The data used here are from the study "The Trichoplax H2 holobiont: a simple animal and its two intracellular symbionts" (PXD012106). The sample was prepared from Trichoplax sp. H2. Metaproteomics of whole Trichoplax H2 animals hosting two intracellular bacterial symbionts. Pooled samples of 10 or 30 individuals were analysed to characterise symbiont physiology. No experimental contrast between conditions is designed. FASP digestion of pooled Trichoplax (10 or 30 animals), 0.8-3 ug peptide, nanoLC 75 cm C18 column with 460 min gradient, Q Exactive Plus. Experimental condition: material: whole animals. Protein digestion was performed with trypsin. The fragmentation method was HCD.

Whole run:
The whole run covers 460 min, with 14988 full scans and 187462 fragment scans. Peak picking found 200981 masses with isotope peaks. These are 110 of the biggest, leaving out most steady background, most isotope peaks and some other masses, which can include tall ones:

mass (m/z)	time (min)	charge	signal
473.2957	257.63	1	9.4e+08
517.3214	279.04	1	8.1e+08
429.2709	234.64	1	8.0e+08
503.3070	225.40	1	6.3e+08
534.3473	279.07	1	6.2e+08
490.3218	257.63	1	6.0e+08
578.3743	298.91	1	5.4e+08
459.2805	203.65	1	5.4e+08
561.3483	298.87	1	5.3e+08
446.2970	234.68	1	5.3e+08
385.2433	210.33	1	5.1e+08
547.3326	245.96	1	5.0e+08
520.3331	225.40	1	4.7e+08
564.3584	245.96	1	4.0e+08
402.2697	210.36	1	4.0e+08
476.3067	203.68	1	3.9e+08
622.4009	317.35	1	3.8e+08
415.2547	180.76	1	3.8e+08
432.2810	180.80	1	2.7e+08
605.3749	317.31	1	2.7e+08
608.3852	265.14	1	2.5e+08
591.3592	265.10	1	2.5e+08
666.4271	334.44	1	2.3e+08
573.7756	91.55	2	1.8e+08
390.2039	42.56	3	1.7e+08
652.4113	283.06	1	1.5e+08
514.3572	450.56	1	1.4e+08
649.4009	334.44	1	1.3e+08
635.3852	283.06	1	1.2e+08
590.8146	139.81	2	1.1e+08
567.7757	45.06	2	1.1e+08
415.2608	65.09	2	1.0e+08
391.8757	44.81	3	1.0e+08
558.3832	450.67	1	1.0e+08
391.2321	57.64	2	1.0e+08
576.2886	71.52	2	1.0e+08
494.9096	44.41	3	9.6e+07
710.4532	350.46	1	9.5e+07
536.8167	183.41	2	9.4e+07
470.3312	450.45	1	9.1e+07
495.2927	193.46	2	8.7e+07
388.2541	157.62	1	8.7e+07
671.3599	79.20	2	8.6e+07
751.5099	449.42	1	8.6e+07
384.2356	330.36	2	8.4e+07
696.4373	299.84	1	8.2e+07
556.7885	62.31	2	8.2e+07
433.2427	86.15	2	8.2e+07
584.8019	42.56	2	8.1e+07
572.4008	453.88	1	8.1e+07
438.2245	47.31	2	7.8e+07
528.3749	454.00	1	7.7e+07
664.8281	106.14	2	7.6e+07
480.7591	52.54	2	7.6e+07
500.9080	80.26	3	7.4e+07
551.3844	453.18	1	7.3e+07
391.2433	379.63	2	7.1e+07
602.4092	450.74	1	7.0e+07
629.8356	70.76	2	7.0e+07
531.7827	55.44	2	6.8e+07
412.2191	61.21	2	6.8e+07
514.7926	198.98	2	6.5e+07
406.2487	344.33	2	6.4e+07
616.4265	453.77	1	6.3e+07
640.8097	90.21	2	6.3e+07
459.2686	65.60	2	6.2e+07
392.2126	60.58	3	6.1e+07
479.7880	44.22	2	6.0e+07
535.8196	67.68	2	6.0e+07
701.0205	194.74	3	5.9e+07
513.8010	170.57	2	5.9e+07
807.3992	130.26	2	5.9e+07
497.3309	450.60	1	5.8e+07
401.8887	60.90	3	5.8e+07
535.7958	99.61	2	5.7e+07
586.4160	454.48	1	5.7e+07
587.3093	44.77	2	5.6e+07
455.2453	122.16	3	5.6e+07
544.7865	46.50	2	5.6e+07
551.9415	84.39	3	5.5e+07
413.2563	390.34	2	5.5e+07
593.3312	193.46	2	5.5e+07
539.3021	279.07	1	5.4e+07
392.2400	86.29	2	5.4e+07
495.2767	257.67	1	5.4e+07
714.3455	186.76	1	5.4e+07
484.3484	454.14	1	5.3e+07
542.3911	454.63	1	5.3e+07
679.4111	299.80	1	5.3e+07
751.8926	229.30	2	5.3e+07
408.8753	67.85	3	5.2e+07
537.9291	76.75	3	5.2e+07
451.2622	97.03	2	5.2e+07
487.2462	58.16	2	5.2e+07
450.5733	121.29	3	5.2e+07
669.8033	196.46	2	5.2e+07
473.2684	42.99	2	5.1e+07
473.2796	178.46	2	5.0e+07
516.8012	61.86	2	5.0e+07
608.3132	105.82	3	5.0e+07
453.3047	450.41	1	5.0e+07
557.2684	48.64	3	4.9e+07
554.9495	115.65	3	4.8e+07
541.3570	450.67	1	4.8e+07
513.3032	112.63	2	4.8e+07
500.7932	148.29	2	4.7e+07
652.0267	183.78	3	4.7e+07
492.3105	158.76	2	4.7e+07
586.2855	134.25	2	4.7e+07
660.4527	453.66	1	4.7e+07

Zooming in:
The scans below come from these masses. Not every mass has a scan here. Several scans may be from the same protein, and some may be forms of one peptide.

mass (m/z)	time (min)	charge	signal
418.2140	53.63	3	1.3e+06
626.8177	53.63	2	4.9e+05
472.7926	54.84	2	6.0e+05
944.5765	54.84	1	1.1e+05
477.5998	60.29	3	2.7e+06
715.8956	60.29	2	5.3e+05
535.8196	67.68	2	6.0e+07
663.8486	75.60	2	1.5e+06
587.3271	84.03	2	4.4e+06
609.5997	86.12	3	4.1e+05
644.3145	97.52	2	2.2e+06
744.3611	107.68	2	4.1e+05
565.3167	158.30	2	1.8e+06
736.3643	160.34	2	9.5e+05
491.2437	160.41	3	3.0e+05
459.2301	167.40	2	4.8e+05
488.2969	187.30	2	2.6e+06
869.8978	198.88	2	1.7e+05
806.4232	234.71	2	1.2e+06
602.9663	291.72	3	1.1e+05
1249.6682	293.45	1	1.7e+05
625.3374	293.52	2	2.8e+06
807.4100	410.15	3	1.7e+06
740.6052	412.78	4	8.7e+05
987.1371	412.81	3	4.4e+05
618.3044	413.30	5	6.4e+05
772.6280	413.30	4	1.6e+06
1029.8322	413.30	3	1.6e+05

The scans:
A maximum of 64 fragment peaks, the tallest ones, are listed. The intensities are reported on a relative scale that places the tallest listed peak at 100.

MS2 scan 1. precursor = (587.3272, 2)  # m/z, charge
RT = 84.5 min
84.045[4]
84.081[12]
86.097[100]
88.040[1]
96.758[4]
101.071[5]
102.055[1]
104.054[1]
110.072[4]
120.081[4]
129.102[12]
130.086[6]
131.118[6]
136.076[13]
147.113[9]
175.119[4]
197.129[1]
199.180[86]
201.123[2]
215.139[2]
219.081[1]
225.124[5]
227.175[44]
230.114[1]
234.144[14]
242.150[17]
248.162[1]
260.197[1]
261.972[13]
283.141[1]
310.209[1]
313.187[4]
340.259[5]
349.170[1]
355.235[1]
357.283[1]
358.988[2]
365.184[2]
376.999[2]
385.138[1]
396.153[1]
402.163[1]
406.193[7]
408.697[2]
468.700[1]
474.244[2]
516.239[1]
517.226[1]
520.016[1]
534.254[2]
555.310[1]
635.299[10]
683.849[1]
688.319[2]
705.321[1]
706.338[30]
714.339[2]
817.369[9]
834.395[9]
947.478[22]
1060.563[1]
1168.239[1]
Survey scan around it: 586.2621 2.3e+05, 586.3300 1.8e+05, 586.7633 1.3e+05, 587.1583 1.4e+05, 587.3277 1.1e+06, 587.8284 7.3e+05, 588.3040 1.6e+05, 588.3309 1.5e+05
Peaks accounted for: 147.11 -> y1 +K | 234.14 -> y2 +S | 349.17 -> y3 +D | 406.19 -> y4 +G | 534.25 -> y5 +Q | 635.30 -> y6 +T | 706.34 -> y7 +A | 834.40 -> y8 +Q | 947.48 -> y9 +L | 474.24 -> y9^2+ | 1060.56 -> y10 +I | 227.18 -> b2 +II | 340.26 -> b3 +L | 129.10 -> y1-18 | 130.09 -> y1-17 | 516.24 -> y5-18 | 517.23 -> y5-17 | 688.32 -> y7-18 | 817.37 -> y8-17 | 408.70 -> y8-18^2+ | 199.18 -> a2 | 230.11 -> int TQ | 242.15 -> int LQ | 313.19 -> int LQA | 355.24 -> int ILQ | 402.16 -> int TQGD | 84.05 -> imm(Q-17) | 84.08 -> imm(K-17) | 86.10 -> imm(L/I) | 88.04 -> imm(D) | 101.07 -> imm(Q)
Proposed peptide: IILQATQGDSK (near certain)

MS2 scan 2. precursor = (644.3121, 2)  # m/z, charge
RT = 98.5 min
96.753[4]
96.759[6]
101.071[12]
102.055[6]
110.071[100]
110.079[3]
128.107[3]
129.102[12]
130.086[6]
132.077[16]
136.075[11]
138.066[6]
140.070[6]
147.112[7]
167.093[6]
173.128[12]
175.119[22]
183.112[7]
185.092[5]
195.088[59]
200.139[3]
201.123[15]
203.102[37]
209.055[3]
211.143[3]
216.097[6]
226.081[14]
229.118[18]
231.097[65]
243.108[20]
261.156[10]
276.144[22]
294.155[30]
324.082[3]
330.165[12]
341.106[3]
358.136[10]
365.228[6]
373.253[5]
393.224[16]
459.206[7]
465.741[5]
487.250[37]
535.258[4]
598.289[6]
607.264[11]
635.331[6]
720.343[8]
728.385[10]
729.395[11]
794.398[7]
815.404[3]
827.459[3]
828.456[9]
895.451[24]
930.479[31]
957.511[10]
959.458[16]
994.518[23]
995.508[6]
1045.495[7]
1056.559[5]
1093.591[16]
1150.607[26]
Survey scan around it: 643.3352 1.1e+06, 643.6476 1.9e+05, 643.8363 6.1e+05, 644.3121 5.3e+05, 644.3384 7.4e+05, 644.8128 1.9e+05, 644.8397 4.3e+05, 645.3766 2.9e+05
Peaks accounted for: 175.12 -> y1 +R | 607.26 -> y5 | 720.34 -> y6 +L | 930.48 -> y8 +PL | 465.74 -> y8^2+ | 1045.50 -> y9 +D | 243.11 -> b2 +NQ | 358.14 -> b3 +D | 226.08 -> b2-17 | 341.11 -> b3-17 | 101.07 -> imm(Q)
Proposed peptide: NQDPLLSAC[Carbamidomethyl]NR (near certain)
Probable second peptide in the scan: TEVEVIQPENK, 2+, precursor 643.34. Ions: 147.11 -> y1 | 231.10 -> b2 | 261.16 -> y2 | 330.17 -> b3 | 459.21 -> b4 | 487.25 -> y4 | 827.46 -> y7

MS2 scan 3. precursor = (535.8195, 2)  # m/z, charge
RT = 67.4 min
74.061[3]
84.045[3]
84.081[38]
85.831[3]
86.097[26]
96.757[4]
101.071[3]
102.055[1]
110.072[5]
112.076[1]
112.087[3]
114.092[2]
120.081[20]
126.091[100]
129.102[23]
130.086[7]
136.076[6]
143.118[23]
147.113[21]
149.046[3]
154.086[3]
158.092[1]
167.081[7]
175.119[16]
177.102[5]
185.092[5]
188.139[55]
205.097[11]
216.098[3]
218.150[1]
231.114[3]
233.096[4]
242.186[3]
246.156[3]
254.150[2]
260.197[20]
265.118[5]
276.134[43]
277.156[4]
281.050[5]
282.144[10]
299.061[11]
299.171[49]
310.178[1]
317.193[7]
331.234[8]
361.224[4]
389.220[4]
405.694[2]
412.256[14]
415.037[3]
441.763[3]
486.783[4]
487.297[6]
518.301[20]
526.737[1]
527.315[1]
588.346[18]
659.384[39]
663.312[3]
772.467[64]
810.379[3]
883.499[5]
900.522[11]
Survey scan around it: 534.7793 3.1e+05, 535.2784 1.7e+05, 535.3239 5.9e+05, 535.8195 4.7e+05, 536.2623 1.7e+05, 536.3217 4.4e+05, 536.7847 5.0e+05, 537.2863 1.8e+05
Peaks accounted for: 175.12 -> y1 +R | 659.38 -> y5 | 772.47 -> y6 +I | 900.52 -> y7 +Q | 299.17 -> b3 +IGQ | 412.26 -> b4 +I | 158.09 -> y1-17 | 883.50 -> y7-17 | 441.76 -> y7-18^2+ | 282.14 -> b3-17 | 143.12 -> a2 | 84.05 -> imm(E-18) | 84.08 -> imm(K-17) | 86.10 -> imm(L/I) | 101.07 -> imm(Q) | 102.06 -> imm(E) | 112.09 -> imm(R-17)
Proposed peptide: IGQIENKIR (toss-up)

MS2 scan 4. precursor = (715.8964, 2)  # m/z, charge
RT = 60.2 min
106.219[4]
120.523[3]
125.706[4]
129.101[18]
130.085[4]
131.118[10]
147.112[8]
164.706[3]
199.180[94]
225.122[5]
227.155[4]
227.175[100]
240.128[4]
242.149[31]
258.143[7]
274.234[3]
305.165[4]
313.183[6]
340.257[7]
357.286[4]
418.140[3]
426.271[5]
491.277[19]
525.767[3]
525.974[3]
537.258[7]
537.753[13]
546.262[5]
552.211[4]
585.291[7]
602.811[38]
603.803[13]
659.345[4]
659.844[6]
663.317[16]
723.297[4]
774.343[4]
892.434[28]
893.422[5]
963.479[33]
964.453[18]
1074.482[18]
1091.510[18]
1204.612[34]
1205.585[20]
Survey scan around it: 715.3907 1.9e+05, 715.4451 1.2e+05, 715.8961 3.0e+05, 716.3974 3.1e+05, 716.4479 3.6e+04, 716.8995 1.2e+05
Against scan 1, the neutral mass is about 257.14 Da heavier. The peaks in common include that scan's b2, b3 and y1. Moved by the same mass, divided by the ion's charge: that scan's y2 to 491.28 (y4 here), y6 to 892.43 (y8 here), y7 to 963.48 (y9 here), y9 to 1204.61 (y11 here), y9^2+ to 602.81 (y11^2+ here).
Peaks accounted for: 147.11 -> y1 +K | 491.28 -> y4 +SKE | 892.43 -> y8 | 963.48 -> y9 +A | 546.26 -> y10^2+ +Q | 1204.61 -> y11 +L | 602.81 -> y11^2+ | 659.35 -> y12^2+ +I | 227.18 -> b2 +II | 340.26 -> b3 +L | 129.10 -> y1-18 | 130.09 -> y1-17 | 258.14 -> y2-18 | 537.26 -> y10-18^2+ | 537.75 -> y10-17^2+ | 199.18 -> a2 | 242.15 -> int LQ | 313.18 -> int LQA | 426.27 -> int ILQA | 659.84 -> y12^2+ isotope
Proposed peptide: IILQATQGDSKEK (near certain)

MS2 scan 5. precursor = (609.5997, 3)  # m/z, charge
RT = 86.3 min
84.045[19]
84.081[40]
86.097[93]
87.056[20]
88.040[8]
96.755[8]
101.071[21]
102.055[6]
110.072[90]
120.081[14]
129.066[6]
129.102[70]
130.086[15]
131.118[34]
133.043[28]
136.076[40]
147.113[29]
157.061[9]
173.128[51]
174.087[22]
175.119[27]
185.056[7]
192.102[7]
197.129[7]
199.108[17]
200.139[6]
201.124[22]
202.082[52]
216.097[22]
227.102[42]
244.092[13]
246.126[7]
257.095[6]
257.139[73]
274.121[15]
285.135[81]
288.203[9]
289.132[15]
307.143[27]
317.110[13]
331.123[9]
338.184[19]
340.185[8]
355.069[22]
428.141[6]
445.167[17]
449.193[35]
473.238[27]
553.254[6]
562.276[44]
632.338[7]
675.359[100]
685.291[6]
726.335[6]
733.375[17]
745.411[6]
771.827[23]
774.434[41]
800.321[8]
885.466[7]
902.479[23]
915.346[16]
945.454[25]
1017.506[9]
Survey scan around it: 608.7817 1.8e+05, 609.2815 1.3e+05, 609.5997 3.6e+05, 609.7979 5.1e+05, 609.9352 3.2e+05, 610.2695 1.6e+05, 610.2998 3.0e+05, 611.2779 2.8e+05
Peaks accounted for: 147.11 -> y1 +K | 307.14 -> y2 +C[Carbamidomethyl] | 685.29 -> y5 +SQY | 800.32 -> y6 +D | 915.35 -> y7 +D | 771.83 -> y12^2+ | 285.14 -> b2 +HF | 129.10 -> y1-18 | 130.09 -> y1-17 | 289.13 -> y2-18 | 257.14 -> a2 | 331.12 -> int DSQ | 340.19 -> int PEL | 84.05 -> imm(E-18) | 84.08 -> imm(K-17) | 86.10 -> imm(L/I) | 88.04 -> imm(D) | 101.07 -> imm(Q) | 102.06 -> imm(E) | 110.07 -> imm(H) | 120.08 -> imm(F) | 133.04 -> imm(C(cam)) | 136.08 -> imm(Y)
Proposed peptide: HFPELC[Carbamidomethyl]KDDSQYC[Carbamidomethyl]K (very likely)
Probable second peptide in the scan: NSDQVLINC[Carbamidomethyl]R, 2+, precursor 609.80. Ions: 175.12 -> y1 | 202.08 -> b2 | 317.11 -> b3 | 445.17 -> b4 | 449.19 -> y3 | 562.28 -> y4 | 675.36 -> y5 | 902.48 -> y7 | 1017.51 -> y8

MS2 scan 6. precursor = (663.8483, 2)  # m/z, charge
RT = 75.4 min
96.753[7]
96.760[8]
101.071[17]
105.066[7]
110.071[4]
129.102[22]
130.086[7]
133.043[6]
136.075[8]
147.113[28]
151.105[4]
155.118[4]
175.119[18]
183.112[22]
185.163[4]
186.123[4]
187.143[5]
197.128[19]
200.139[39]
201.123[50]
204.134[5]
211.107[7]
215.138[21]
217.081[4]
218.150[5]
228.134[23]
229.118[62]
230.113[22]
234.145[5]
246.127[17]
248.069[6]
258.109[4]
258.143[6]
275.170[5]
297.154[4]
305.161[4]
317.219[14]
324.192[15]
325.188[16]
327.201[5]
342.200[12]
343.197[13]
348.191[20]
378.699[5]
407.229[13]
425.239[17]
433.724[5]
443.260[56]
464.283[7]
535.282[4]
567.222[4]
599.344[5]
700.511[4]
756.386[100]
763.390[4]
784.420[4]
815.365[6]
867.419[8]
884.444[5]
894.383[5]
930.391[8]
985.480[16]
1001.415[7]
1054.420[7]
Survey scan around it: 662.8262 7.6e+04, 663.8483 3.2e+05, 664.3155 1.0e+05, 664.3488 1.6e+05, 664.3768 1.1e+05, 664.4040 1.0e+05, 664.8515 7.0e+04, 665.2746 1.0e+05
Peaks accounted for: 147.11 -> y1 +K | 275.17 -> y2 +Q | 443.26 -> y4 +PA | 756.39 -> y7 +PSE | 378.70 -> y7^2+ | 985.48 -> y9 +TQ | 229.12 -> b2 +EV | 342.20 -> b3 +L | 884.44 -> b8 | 129.10 -> y1-18 | 130.09 -> y1-17 | 258.14 -> y2-17 | 433.72 -> y8-18^2+ | 211.11 -> b2-18 | 324.19 -> b3-18 | 425.24 -> b4-18 | 867.42 -> b8-17 | 201.12 -> a2 | 187.14 -> int LT-28 | 197.13 -> int LT-18 | 215.14 -> int LT | 217.08 -> int SE | 230.11 -> int TQ | 297.15 -> int PAQ | 325.19 -> int LTQ-18 | 343.20 -> int LTQ | 101.07 -> imm(Q)
Proposed peptide: EVLTQPSEPAQK (near certain)

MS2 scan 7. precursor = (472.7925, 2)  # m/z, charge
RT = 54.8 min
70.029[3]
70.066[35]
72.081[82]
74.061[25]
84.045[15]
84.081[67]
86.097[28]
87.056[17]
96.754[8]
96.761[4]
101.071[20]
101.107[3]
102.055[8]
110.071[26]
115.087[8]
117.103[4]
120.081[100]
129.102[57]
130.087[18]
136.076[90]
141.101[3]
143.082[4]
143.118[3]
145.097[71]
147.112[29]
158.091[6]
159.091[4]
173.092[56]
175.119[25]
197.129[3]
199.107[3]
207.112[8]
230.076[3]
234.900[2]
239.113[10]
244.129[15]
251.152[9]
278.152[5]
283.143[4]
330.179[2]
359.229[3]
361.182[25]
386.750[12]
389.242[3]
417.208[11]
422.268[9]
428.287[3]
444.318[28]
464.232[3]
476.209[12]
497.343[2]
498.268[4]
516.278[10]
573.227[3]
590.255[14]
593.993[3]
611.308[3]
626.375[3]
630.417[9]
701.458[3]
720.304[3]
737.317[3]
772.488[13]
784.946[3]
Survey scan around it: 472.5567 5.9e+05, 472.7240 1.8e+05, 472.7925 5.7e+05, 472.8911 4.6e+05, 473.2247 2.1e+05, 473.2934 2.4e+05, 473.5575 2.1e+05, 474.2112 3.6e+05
Peaks accounted for: 147.11 -> y1 +K | 389.24 -> y3 +LE | 630.42 -> y5 +LK | 701.46 -> y6 +A | 772.49 -> y7 +A | 386.75 -> y7^2+ | 422.27 -> y8^2+ +A | 173.09 -> b2 +TA | 244.13 -> b3 +A | 129.10 -> y1-18 | 130.09 -> y1-17 | 74.06 -> a1 | 145.10 -> a2 | 84.05 -> imm(E-18) | 84.08 -> imm(K-17) | 86.10 -> imm(L/I) | 101.11 -> imm(K) | 102.06 -> imm(E)
Proposed peptide: TAAALKLEK (near certain)
Probable second peptide in the scan: KSNSVYFNDGER, 3+, precursor 472.56. Ions: 175.12 -> y1 | 330.18 -> b3 | 361.18 -> y3 | 417.21 -> b4 | 476.21 -> y4 | 516.28 -> b5 | 590.26 -> y5 | 737.32 -> y6

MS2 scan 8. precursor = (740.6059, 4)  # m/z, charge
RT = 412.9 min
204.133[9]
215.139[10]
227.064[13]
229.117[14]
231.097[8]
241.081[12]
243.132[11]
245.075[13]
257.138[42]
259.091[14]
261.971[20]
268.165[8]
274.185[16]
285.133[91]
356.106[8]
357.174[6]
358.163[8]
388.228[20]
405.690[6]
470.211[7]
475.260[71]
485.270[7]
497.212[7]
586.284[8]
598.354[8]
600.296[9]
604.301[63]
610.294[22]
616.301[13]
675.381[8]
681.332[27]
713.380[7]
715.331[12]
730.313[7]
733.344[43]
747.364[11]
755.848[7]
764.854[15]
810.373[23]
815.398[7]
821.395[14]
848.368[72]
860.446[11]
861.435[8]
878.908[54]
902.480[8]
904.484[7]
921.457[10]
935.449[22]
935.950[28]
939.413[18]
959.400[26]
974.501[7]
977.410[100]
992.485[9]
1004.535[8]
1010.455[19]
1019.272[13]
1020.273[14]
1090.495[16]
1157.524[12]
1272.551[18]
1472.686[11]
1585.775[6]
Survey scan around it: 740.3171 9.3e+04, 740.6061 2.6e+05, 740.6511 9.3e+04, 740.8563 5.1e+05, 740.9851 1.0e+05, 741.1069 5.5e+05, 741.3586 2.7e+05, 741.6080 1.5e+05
Peaks accounted for: 274.19 -> y2 +VR | 388.23 -> y3 +N | 475.26 -> y4 +S | 604.30 -> y5 +E | 733.34 -> y6 +E | 848.37 -> y7 +D | 977.41 -> y8 +E | 1090.50 -> y9 +I | 285.13 -> b2 +HF | 497.21 -> b4 +PD | 610.29 -> b5 +L | 681.33 -> b6 +A | 810.37 -> b7 +E | 405.69 -> b7^2+ | 939.41 -> b8 +E | 470.21 -> b8^2+ | 1010.46 -> b9 +A | 1157.52 -> b10 +F | 1272.55 -> b11 +D | 764.85 -> b13^2+ +KQ | 821.40 -> b14^2+ +I | 878.91 -> b15^2+ +D | 935.45 -> b16^2+ +L | 715.33 -> y6-18 | 959.40 -> y8-18 | 755.85 -> b13-18^2+ | 257.14 -> a2 | 215.14 -> int IE-28 | 227.06 -> int ED-18 | 229.12 -> int DL | 231.10 -> int EE-28 | 241.08 -> int EE-18 | 243.13 -> int IE | 245.08 -> int ED | 259.09 -> int EE | 357.17 -> int QID | 485.27 -> int DKQI | 935.95 -> b16^2+ isotope
Proposed peptide: HFPDLAEEAFDKQIDLIEDEESNVR (near certain)

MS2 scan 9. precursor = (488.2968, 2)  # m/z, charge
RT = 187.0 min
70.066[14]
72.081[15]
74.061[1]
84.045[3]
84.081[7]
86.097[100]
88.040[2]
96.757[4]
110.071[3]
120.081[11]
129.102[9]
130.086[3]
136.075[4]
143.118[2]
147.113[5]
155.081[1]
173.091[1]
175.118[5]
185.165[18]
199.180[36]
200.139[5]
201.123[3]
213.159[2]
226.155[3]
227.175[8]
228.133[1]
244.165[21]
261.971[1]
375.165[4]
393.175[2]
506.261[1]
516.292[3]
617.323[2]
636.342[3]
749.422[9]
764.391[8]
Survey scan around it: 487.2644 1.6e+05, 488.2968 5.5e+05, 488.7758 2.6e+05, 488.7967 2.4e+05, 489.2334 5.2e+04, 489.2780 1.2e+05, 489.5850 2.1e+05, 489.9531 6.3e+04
Peaks accounted for: 147.11 -> y1 +K | 244.17 -> y2 +P | 749.42 -> y7 | 227.18 -> b2 +LL | 129.10 -> y1-18 | 130.09 -> y1-17 | 226.16 -> y2-18 | 199.18 -> a2 | 201.12 -> int LS | 393.18 -> int SASF | 70.07 -> imm(P) | 84.08 -> imm(K-17) | 86.10 -> imm(L/I) | 120.08 -> imm(F)
Proposed peptide: LLSASFIPK (very likely)

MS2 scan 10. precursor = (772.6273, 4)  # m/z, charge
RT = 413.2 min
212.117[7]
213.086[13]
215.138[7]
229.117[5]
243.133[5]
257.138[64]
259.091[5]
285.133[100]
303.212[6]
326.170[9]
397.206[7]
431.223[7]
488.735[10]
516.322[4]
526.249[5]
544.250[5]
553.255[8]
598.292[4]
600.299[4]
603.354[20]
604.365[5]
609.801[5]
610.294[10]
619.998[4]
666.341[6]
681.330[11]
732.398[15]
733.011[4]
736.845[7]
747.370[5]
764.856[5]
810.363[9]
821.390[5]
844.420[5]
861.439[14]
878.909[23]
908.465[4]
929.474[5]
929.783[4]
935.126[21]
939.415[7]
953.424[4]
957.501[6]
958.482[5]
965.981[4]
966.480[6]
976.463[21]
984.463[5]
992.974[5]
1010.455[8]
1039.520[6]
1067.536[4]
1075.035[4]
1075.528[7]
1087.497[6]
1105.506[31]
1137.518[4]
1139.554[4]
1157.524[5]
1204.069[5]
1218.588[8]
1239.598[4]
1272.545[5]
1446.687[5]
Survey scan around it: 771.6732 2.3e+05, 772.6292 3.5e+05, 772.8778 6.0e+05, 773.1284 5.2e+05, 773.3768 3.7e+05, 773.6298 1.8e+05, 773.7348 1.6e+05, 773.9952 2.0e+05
Against scan 8, the neutral mass is about 128.09 Da heavier. Shared peaks include that scan's b7, b8, b9, b10, b11, b13^2+, b14^2+ and b15^2+. Moved by the same mass: scan 8's y3 to 516.32 (y4 here), y4 to 603.35 (y5 here), y5 to 732.40 (y6 here), y6 to 861.44 (y7 here), y7 to 976.46 (y8 here).
Peaks accounted for: 303.21 -> y2 +RK | 516.32 -> y4 +NV | 603.35 -> y5 +S | 732.40 -> y6 +E | 861.44 -> y7 +E | 431.22 -> y7^2+ | 976.46 -> y8 +D | 488.74 -> y8^2+ | 1105.51 -> y9 +E | 553.26 -> y9^2+ | 1218.59 -> y10 +I | 609.80 -> y10^2+ | 666.34 -> y11^2+ +L | 1446.69 -> y12 +D | 844.42 -> y14^2+ +QI | 908.47 -> y15^2+ +K | 965.98 -> y16^2+ +D | 1039.52 -> y17^2+ +F | 1075.04 -> y18^2+ +A | 1139.55 -> y19^2+ +E | 1204.07 -> y20^2+ +E | 1239.60 -> y21^2+ +A | 935.13 -> y24^3+ +PDL | 285.13 -> b2 +HF | 610.29 -> b5 +PDL | 681.33 -> b6 +A | 810.36 -> b7 +E | 939.42 -> b8 +E | 1010.46 -> b9 +A | 1157.52 -> b10 +F | 1272.55 -> b11 +D | 764.86 -> b13^2+ +KQ | 821.39 -> b14^2+ +I | 878.91 -> b15^2+ +D | 1087.50 -> y9-18 | 544.25 -> y9-18^2+ | 257.14 -> a2 | 213.09 -> int PD | 215.14 -> int IE-28 | 229.12 -> int DL | 243.13 -> int IE | 259.09 -> int EE | 326.17 -> int PDL | 397.21 -> int PDLA | 526.25 -> int PDLAE | 966.48 -> y16^2+ isotope | 1075.53 -> y18^2+ isotope
Proposed peptide: HFPDLAEEAFDKQIDLIEDEESNVRK (near certain)

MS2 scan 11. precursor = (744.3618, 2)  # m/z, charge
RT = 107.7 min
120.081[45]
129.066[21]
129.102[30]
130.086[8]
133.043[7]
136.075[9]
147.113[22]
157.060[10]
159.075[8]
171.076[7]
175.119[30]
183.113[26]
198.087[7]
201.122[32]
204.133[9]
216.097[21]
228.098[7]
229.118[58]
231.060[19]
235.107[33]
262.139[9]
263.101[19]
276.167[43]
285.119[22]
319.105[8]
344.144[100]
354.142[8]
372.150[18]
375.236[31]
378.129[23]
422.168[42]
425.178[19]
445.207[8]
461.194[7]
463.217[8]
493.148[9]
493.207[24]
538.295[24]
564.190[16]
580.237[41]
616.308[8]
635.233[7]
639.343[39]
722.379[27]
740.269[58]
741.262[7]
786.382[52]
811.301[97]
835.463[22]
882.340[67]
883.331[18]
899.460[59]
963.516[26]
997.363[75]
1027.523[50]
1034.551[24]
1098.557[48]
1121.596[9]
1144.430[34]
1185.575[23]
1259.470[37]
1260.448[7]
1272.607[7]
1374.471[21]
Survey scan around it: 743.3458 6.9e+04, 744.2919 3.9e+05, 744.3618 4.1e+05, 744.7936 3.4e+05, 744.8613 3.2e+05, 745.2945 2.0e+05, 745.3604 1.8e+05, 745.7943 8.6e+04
Peaks accounted for: 175.12 -> y1 +R | 276.17 -> y2 +T | 375.24 -> y3 +V | 538.30 -> y4 +Y | 639.34 -> y5 +T | 786.38 -> y6 +M[Oxidation] | 899.46 -> y7 +L | 1027.52 -> y8 +Q | 1098.56 -> y9 +A | 1185.58 -> y10 +S | 1272.61 -> y11 +S | 129.07 -> b2 +AG | 216.10 -> b3 +S | 461.19 -> b6 +SSA | 722.38 -> y6-64 | 835.46 -> y7-64 | 1121.60 -> y10-64 | 198.09 -> b3-18 | 285.12 -> b4-18 | 372.15 -> b5-18 | 136.08 -> imm(Y)
Proposed peptide: AGSSSAQLM[Oxidation]TYVTR (near certain)
Probable second peptide in the scan: IDDFDAAC[Carbamidomethyl]SAC[Carbamidomethyl]DK, 2+, precursor 744.29. Ions: 147.11 -> y1 | 229.12 -> b2 | 262.14 -> y2 | 344.14 -> b3 | 422.17 -> y3 | 493.21 -> y4 | 580.24 -> y5 | 740.27 -> y6 | 811.30 -> y7 | 882.34 -> y8 | 997.36 -> y9 | 1144.43 -> y10 | 1259.47 -> y11

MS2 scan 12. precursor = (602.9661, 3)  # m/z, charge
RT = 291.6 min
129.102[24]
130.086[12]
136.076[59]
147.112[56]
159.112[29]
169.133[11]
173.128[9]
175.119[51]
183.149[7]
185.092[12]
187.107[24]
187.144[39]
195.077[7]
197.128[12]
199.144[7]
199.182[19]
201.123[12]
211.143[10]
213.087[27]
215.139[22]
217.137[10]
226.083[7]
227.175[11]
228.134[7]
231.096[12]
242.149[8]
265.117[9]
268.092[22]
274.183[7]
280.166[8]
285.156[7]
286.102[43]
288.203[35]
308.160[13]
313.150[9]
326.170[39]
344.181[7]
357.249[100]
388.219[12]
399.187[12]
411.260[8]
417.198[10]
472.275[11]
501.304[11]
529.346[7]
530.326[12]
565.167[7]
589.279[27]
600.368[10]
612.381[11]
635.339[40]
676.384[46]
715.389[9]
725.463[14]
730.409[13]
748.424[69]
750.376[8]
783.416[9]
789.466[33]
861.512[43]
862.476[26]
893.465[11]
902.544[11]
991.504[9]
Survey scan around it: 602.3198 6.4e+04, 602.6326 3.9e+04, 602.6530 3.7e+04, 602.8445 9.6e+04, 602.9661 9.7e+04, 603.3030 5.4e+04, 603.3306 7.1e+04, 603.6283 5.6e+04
Peaks accounted for: none
Proposed peptide: unidentified

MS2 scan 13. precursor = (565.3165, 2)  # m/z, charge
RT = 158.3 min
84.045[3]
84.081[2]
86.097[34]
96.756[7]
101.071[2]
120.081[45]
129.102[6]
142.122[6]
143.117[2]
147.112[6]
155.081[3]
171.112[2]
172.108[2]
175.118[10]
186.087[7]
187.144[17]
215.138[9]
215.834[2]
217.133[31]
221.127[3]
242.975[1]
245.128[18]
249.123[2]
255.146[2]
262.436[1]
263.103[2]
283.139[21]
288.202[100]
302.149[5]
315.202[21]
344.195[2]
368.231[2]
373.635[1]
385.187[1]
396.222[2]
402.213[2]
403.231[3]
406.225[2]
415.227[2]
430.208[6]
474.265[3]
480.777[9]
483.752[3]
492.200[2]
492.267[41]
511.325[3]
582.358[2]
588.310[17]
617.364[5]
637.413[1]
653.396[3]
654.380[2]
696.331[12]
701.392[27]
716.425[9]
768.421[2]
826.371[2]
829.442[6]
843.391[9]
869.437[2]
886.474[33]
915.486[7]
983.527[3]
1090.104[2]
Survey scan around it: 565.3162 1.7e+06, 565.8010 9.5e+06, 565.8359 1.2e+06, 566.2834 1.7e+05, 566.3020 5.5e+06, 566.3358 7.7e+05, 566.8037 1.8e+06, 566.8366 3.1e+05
Peaks accounted for: 147.11 -> y1 +K | 315.20 -> y3 +PA | 511.33 -> y5 +PV | 582.36 -> y6 +A | 653.40 -> y7 +A | 768.42 -> y8 +D | 915.49 -> y9 +F | 215.14 -> b2 +IT | 983.53 -> b10 | 129.10 -> y1-18 | 344.20 -> b3-18 | 187.14 -> a2 | 84.08 -> imm(K-17) | 86.10 -> imm(L/I) | 120.08 -> imm(F)
Proposed peptide: ITFDAAPVPAK (near certain)
Probable second peptide in the scan: FPGQLNADLR, 2+, precursor 565.80. Ions: 175.12 -> y1 | 245.13 -> b2 | 288.20 -> y2 | 302.15 -> b3 | 403.23 -> y3 | 430.21 -> b4 | 474.27 -> y4 | 588.31 -> y5 | 701.39 -> y6 | 843.39 -> b8 | 886.47 -> y8

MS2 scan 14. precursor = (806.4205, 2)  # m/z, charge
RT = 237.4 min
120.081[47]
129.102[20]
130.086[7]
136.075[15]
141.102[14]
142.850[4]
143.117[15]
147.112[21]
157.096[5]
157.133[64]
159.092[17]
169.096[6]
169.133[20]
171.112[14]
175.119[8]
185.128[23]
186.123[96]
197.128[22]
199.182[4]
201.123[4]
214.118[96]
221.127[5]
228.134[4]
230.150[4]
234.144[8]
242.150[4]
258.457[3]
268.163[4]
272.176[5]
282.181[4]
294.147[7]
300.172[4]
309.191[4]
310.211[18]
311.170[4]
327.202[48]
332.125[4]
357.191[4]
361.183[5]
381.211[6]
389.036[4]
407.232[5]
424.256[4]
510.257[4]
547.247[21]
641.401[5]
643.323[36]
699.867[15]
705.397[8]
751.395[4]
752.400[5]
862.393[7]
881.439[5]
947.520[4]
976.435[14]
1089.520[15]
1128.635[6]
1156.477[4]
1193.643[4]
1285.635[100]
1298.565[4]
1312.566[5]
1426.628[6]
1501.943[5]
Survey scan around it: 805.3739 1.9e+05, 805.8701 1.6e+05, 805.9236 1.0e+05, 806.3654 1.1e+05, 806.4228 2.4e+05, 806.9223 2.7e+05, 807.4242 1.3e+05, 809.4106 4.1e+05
Peaks accounted for: 175.12 -> y1 +R | 361.18 -> y3 +GE | 547.25 -> y5 +GE | 862.39 -> y8 +SID | 976.44 -> y9 +N | 1089.52 -> y10 +L | 1285.64 -> y12 +PV | 643.32 -> y12^2+ | 699.87 -> y13^2+ +L | 214.12 -> b2 +NV | 327.20 -> b3 +L | 424.26 -> b4 +P | 309.19 -> b3-18 | 407.23 -> b4-17 | 186.12 -> a2 | 169.13 -> int PV-28 | 197.13 -> int PV | 201.12 -> int SI | 228.13 -> int LN | 310.21 -> int VLP
Proposed peptide: NVLPVLNSIDGEGER (near certain)

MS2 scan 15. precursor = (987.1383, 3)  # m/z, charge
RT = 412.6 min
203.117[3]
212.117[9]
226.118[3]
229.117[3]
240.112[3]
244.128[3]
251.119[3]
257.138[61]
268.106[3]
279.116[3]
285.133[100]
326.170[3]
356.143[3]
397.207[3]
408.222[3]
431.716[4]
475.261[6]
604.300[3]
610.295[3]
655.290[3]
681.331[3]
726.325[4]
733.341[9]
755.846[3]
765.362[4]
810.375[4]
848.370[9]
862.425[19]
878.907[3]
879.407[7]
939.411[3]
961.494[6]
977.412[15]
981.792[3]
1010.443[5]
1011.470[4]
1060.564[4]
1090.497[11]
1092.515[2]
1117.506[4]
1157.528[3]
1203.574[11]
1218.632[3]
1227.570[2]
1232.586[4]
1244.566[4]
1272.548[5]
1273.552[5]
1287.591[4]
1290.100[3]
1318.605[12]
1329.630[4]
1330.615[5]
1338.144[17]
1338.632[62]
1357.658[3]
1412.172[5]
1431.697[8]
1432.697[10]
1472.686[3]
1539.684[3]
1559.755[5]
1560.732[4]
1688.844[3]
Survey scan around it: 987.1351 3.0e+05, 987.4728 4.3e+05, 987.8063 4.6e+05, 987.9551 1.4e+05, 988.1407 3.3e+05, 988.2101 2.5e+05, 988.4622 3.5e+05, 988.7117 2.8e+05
The same neutral mass as scan 8, at another charge and at about the same time. The peaks in common include that scan's b11, b15^2+, y4, y5, y6, y7, y8 and y9.
Peaks accounted for: 475.26 -> y4 | 604.30 -> y5 +E | 733.34 -> y6 +E | 848.37 -> y7 +D | 977.41 -> y8 +E | 1090.50 -> y9 +I | 1203.57 -> y10 +L | 1318.61 -> y11 +D | 1431.70 -> y12 +I | 1559.76 -> y13 +Q | 1338.14 -> y23^2+ | 285.13 -> b2 +HF | 610.30 -> b5 +PDL | 681.33 -> b6 +A | 810.38 -> b7 +E | 939.41 -> b8 +E | 1010.44 -> b9 +A | 1157.53 -> b10 +F | 1272.55 -> b11 +D | 878.91 -> b15^2+ | 1329.63 -> y23-17^2+ | 755.85 -> b13-18^2+ | 257.14 -> a2 | 229.12 -> int DL | 244.13 -> int DK | 326.17 -> int PDL | 397.21 -> int PDLA | 655.29 -> int PDLAEE | 1273.55 -> b11 isotope | 1432.70 -> y12 isotope
Proposed peptide: HFPDLAEEAFDKQIDLIEDEESNVR (near certain)

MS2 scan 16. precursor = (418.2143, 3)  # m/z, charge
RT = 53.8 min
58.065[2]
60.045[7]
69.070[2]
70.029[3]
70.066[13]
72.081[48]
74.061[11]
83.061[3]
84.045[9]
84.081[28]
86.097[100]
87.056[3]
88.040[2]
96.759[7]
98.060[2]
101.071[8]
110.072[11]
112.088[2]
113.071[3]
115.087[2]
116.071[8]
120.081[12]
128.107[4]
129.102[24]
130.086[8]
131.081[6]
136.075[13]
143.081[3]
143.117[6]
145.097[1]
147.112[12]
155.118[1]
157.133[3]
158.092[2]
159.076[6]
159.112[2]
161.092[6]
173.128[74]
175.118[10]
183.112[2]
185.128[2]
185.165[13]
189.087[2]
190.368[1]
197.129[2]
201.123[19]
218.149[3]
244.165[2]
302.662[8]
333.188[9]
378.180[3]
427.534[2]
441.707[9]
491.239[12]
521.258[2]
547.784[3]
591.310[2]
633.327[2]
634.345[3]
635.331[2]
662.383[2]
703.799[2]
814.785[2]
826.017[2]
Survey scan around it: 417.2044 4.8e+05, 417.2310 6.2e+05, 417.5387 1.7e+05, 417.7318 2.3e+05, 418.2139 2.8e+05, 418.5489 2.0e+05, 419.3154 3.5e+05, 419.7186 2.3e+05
Peaks accounted for: 175.12 -> y1 +R | 333.19 -> y3 +TG | 302.66 -> y5^2+ +RD | 441.71 -> y7^2+ +YD | 491.24 -> y8^2+ +V | 547.78 -> y9^2+ +I | 159.08 -> b2 +AS | 158.09 -> y1-17 | 131.08 -> a2 | 244.17 -> a3 | 60.05 -> imm(S) | 72.08 -> imm(V) | 74.06 -> imm(T) | 86.10 -> imm(L/I) | 88.04 -> imm(D) | 112.09 -> imm(R-17) | 136.08 -> imm(Y)
Proposed peptide: ASIVYDRDTGR (near certain)

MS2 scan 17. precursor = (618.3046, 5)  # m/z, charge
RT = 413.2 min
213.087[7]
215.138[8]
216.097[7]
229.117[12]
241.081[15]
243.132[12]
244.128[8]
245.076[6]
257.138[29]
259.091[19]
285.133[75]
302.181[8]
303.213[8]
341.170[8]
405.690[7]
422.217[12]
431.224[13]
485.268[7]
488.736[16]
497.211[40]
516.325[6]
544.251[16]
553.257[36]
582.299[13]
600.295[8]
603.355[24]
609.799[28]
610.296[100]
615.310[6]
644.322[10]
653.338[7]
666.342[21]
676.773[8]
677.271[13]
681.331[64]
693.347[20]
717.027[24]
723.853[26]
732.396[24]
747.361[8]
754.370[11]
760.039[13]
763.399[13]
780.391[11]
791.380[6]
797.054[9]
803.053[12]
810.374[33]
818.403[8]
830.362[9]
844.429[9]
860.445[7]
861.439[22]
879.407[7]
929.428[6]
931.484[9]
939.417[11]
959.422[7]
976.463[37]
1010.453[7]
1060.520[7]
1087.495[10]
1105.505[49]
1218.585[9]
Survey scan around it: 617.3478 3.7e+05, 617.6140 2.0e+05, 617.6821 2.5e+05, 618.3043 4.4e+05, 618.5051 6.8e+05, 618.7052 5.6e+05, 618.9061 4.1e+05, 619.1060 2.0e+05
Same neutral mass as scan 10, at another charge and at about the same time. Recurring here: that scan's y8, y8^2+, y9, y9^2+, y10, y10^2+, y11^2+ and y14^2+.
Peaks accounted for: 303.21 -> y2 +RK | 516.33 -> y4 +NV | 603.36 -> y5 +S | 302.18 -> y5^2+ | 732.40 -> y6 +E | 861.44 -> y7 +E | 431.22 -> y7^2+ | 976.46 -> y8 +D | 488.74 -> y8^2+ | 1105.51 -> y9 +E | 553.26 -> y9^2+ | 1218.59 -> y10 +I | 609.80 -> y10^2+ | 666.34 -> y11^2+ +L | 723.85 -> y12^2+ +D | 780.39 -> y13^2+ +I | 844.43 -> y14^2+ +Q | 644.32 -> y16^3+ +DK | 693.35 -> y17^3+ +F | 717.03 -> y18^3+ +A | 760.04 -> y19^3+ +E | 803.05 -> y20^3+ +E | 285.13 -> b2 +HF | 497.21 -> b4 +PD | 610.30 -> b5 +L | 681.33 -> b6 +A | 341.17 -> b6^2+ | 810.37 -> b7 +E | 405.69 -> b7^2+ | 939.42 -> b8 +E | 1010.45 -> b9 +A | 422.22 -> y7-18^2+ | 1087.50 -> y9-18 | 544.25 -> y9-18^2+ | 257.14 -> a2 | 582.30 -> a5 | 653.34 -> a6 | 213.09 -> int PD | 215.14 -> int IE-28 | 229.12 -> int DL | 241.08 -> int EE-18 | 243.13 -> int IE | 244.13 -> int DK | 245.08 -> int ED | 259.09 -> int EE | 485.27 -> int DKQI
Proposed peptide: HFPDLAEEAFDKQIDLIEDEESNVRK (near certain)

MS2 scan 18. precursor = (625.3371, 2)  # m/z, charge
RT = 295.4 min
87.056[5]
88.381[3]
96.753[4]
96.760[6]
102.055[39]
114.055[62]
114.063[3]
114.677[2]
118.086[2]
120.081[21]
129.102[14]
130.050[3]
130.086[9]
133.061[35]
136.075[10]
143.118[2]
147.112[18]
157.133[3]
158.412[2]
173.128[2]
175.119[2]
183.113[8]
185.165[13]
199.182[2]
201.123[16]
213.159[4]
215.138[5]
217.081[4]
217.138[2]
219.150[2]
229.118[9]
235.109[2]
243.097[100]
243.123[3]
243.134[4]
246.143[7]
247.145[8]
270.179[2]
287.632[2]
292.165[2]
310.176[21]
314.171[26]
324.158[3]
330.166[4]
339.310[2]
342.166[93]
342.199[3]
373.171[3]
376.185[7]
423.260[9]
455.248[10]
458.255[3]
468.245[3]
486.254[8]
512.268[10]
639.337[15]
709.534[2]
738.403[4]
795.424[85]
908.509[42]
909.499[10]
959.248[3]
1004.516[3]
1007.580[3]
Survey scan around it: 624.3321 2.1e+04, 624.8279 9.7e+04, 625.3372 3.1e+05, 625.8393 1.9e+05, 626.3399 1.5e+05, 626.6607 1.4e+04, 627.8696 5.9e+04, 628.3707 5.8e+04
Peaks accounted for: 147.11 -> y1 +K | 310.18 -> y2 +Y | 423.26 -> y3 +L | 639.34 -> y5 +SE | 738.40 -> y6 +V | 795.42 -> y7 +G | 908.51 -> y8 +I | 1007.58 -> y9 +V | 114.06 -> b1 +[Acetyl]-A | 243.10 -> b2 +E | 342.17 -> b3 +V | 455.25 -> b4 +I | 512.27 -> b5 +G | 129.10 -> y1-18 | 130.09 -> y1-17 | 292.17 -> y2-18 | 324.16 -> b3-18 | 314.17 -> a3 | 185.17 -> int VI-28 | 201.12 -> int EV-28 | 213.16 -> int VI | 215.14 -> int EL-28 | 217.08 -> int SE | 229.12 -> int EV | 243.13 -> int EL | 270.18 -> int VIG | 330.17 -> int SEL | 342.20 -> int EVI | 373.17 -> int GVSE | 102.06 -> imm(E) | 136.08 -> imm(Y)
Proposed peptide: [Acetyl]-AEVIGVSELYK (near certain)

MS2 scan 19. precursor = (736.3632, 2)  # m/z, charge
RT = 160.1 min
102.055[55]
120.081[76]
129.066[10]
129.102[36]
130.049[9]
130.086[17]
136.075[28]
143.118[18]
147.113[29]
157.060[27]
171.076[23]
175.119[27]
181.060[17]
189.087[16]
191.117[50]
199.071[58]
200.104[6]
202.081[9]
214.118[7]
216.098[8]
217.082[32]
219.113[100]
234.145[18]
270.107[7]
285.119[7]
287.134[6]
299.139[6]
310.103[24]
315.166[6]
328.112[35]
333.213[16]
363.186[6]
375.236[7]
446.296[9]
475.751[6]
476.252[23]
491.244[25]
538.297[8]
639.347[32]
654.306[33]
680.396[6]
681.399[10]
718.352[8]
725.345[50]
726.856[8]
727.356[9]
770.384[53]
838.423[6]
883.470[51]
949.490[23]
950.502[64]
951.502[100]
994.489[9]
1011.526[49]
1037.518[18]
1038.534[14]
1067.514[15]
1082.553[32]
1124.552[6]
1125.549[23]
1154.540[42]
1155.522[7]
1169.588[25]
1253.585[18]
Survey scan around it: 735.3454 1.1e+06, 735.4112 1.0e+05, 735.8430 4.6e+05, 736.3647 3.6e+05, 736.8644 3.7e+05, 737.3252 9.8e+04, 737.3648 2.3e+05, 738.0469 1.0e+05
Relative to scan 11, the neutral mass is about 16.00 Da lighter. Shared peaks include scan 11's b2, b3, y1, y3, y4 and y5. Shifted by that mass: scan 11's y6 to 770.38, y7 to 883.47, y8 to 1011.53, y9 to 1082.55, y10 to 1169.59.
Peaks accounted for: 175.12 -> y1 +R | 375.24 -> y3 +VT | 538.30 -> y4 +Y | 639.35 -> y5 +T | 770.38 -> y6 +M | 883.47 -> y7 +L | 1011.53 -> y8 +Q | 1082.55 -> y9 +A | 1169.59 -> y10 +S | 129.07 -> b2 +AG | 216.10 -> b3 +S | 285.12 -> b4-18 | 727.36 -> p-18^2+ | 287.13 -> int SAQ | 136.08 -> imm(Y)
Proposed peptide: AGSSSAQLMTYVTR (near certain)

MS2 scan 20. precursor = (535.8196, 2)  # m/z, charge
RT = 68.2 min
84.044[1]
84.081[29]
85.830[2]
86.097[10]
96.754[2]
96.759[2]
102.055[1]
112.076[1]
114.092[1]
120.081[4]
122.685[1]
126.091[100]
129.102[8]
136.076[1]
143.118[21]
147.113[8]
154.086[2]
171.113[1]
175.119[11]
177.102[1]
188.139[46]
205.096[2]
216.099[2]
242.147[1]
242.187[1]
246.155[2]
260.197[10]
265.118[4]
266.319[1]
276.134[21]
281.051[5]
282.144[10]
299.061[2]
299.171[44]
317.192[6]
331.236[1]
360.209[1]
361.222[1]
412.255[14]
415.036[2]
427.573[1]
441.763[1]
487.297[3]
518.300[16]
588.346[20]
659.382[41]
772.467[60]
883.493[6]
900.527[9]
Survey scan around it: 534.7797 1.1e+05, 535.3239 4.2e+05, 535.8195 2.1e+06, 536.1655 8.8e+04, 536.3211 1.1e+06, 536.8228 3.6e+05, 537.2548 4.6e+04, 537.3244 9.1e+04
Peaks accounted for: 175.12 -> y1 +R | 659.38 -> y5 | 772.47 -> y6 +I | 900.53 -> y7 +Q | 171.11 -> b2 +IG | 299.17 -> b3 +Q | 412.26 -> b4 +I | 883.49 -> y7-17 | 441.76 -> y7-18^2+ | 282.14 -> b3-17 | 143.12 -> a2 | 242.19 -> int KI | 84.04 -> imm(E-18) | 84.08 -> imm(K-17) | 86.10 -> imm(L/I) | 102.06 -> imm(E)
Proposed peptide: IGQIENKIR (toss-up)

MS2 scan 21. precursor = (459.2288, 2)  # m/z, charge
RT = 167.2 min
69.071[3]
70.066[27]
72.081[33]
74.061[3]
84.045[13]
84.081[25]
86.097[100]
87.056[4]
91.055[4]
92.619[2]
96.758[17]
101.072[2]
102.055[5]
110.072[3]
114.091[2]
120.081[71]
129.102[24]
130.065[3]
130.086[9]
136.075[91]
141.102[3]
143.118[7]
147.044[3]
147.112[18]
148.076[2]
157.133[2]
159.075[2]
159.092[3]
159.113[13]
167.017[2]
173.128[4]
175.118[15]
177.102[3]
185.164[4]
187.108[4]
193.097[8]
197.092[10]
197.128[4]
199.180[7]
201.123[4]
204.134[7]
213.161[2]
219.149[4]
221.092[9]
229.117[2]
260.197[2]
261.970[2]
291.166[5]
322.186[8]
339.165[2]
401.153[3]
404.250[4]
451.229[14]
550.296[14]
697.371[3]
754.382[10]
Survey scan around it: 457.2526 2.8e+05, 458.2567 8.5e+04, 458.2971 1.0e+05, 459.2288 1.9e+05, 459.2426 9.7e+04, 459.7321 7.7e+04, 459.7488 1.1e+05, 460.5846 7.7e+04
Peaks accounted for: 175.12 -> y1 +R | 322.19 -> y2 +F | 451.23 -> y3 +E | 550.30 -> y4 +V | 697.37 -> y5 +F | 754.38 -> y6 +G | 221.09 -> b2 +YG | 193.10 -> a2 | 201.12 -> int VE-28 | 229.12 -> int VE | 72.08 -> imm(V) | 84.05 -> imm(E-18) | 102.06 -> imm(E) | 120.08 -> imm(F) | 136.08 -> imm(Y)
Proposed peptide: YGFVEFR (near certain)

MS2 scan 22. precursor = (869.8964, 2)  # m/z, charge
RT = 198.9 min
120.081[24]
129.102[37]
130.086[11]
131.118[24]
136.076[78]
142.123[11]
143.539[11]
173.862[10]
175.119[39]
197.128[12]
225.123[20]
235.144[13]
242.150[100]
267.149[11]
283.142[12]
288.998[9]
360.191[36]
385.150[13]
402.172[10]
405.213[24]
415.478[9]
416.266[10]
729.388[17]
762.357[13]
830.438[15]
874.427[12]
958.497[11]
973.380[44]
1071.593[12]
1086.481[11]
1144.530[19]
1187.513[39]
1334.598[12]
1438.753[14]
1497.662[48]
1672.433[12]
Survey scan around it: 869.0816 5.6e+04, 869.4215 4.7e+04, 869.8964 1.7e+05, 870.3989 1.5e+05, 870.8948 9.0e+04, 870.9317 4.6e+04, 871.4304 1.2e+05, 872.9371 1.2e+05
Peaks accounted for: 973.38 -> y7 | 1187.51 -> y9 +TL | 1334.60 -> y10 +F | 1497.66 -> y11 +Y | 242.15 -> b2 +LQ | 405.21 -> b3 +Y | 1086.48 -> b8 | 129.10 -> y1-18 | 130.09 -> y1-17 | 225.12 -> b2-17 | 120.08 -> imm(F) | 136.08 -> imm(Y)
Proposed peptide: LQYFTLC[Carbamidomethyl]C[Carbamidomethyl]QNYTK (very likely)

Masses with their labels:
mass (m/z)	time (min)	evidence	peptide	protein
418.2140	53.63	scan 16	ASIVYDRDTGR	RRM domain-containing protein (B3SAC0)
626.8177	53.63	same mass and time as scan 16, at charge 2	ASIVYDRDTGR	RRM domain-containing protein (B3SAC0)
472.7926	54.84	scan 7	TAAALKLEK	Apoptosis inhibitor 5 (B3SDJ2)
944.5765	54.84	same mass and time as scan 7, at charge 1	TAAALKLEK	Apoptosis inhibitor 5 (B3SDJ2)
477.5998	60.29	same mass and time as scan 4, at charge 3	IILQATQGDSKEK	Apoptosis inhibitor 5 (B3SDJ2)
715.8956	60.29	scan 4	IILQATQGDSKEK	Apoptosis inhibitor 5 (B3SDJ2)
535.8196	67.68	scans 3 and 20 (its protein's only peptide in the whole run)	IGQIENKIR (uncertain)	Uncharacterized protein (B3RLL9), if the peptide is right (rests on one peptide)
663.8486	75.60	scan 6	EVLTQPSEPAQK	RRM domain-containing protein (B3SAC0)
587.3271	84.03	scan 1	IILQATQGDSK	Apoptosis inhibitor 5 (B3SDJ2)
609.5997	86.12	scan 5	HFPELC[Carbamidomethyl]KDDSQYC[Carbamidomethyl]K	Apoptosis inhibitor 5 (B3SDJ2)
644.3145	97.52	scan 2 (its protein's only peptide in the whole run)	NQDPLLSAC[Carbamidomethyl]NR	Glucuronosyltransferase (B3S081) (rests on one peptide)
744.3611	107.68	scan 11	AGSSSAQLM[Oxidation]TYVTR	Apoptosis inhibitor 5 (B3SDJ2)
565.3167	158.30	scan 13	ITFDAAPVPAK	Apoptosis inhibitor 5 (B3SDJ2)
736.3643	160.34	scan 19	AGSSSAQLMTYVTR	Apoptosis inhibitor 5 (B3SDJ2)
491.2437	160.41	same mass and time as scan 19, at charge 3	AGSSSAQLMTYVTR	Apoptosis inhibitor 5 (B3SDJ2)
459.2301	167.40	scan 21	YGFVEFR	RRM domain-containing protein (B3SAC0)
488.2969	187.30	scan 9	LLSASFIPK	Apoptosis inhibitor 5 (B3SDJ2)
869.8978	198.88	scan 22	LQYFTLC[Carbamidomethyl]C[Carbamidomethyl]QNYTK	Apoptosis inhibitor 5 (B3SDJ2)
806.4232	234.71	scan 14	NVLPVLNSIDGEGER	Apoptosis inhibitor 5 (B3SDJ2)
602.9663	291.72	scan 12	no label	-
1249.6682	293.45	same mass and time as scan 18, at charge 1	[Acetyl]-AEVIGVSELYK	Apoptosis inhibitor 5 (B3SDJ2)
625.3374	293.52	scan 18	[Acetyl]-AEVIGVSELYK	Apoptosis inhibitor 5 (B3SDJ2)
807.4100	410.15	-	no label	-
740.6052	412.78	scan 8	HFPDLAEEAFDKQIDLIEDEESNVR	Apoptosis inhibitor 5 (B3SDJ2)
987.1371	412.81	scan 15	HFPDLAEEAFDKQIDLIEDEESNVR	Apoptosis inhibitor 5 (B3SDJ2)
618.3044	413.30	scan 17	HFPDLAEEAFDKQIDLIEDEESNVRK	Apoptosis inhibitor 5 (B3SDJ2)
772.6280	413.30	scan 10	HFPDLAEEAFDKQIDLIEDEESNVRK	Apoptosis inhibitor 5 (B3SDJ2)
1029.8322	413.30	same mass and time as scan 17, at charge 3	HFPDLAEEAFDKQIDLIEDEESNVRK	Apoptosis inhibitor 5 (B3SDJ2)

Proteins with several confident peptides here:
- Scans 1, 4, 5, 7, 8, 9, 10, 11, 13, 14, 15, 17, 18, 19 and 22: 12 peptides of Apoptosis inhibitor 5 (TRIADDRAFT_62351, B3SDJ2, Trichoplax adhaerens). These scans cover residues 2-12, 32-53, 57-82, 87-100, 228-256, 349-361, 371-379 and 437-447 of its 475 residues.
- Scans 6, 16 and 21: 3 peptides of RRM domain-containing protein (TRIADDRAFT_61208, B3SAC0, Trichoplax adhaerens). These scans cover residues 39-49, 53-59 and 84-95 of its 105 residues.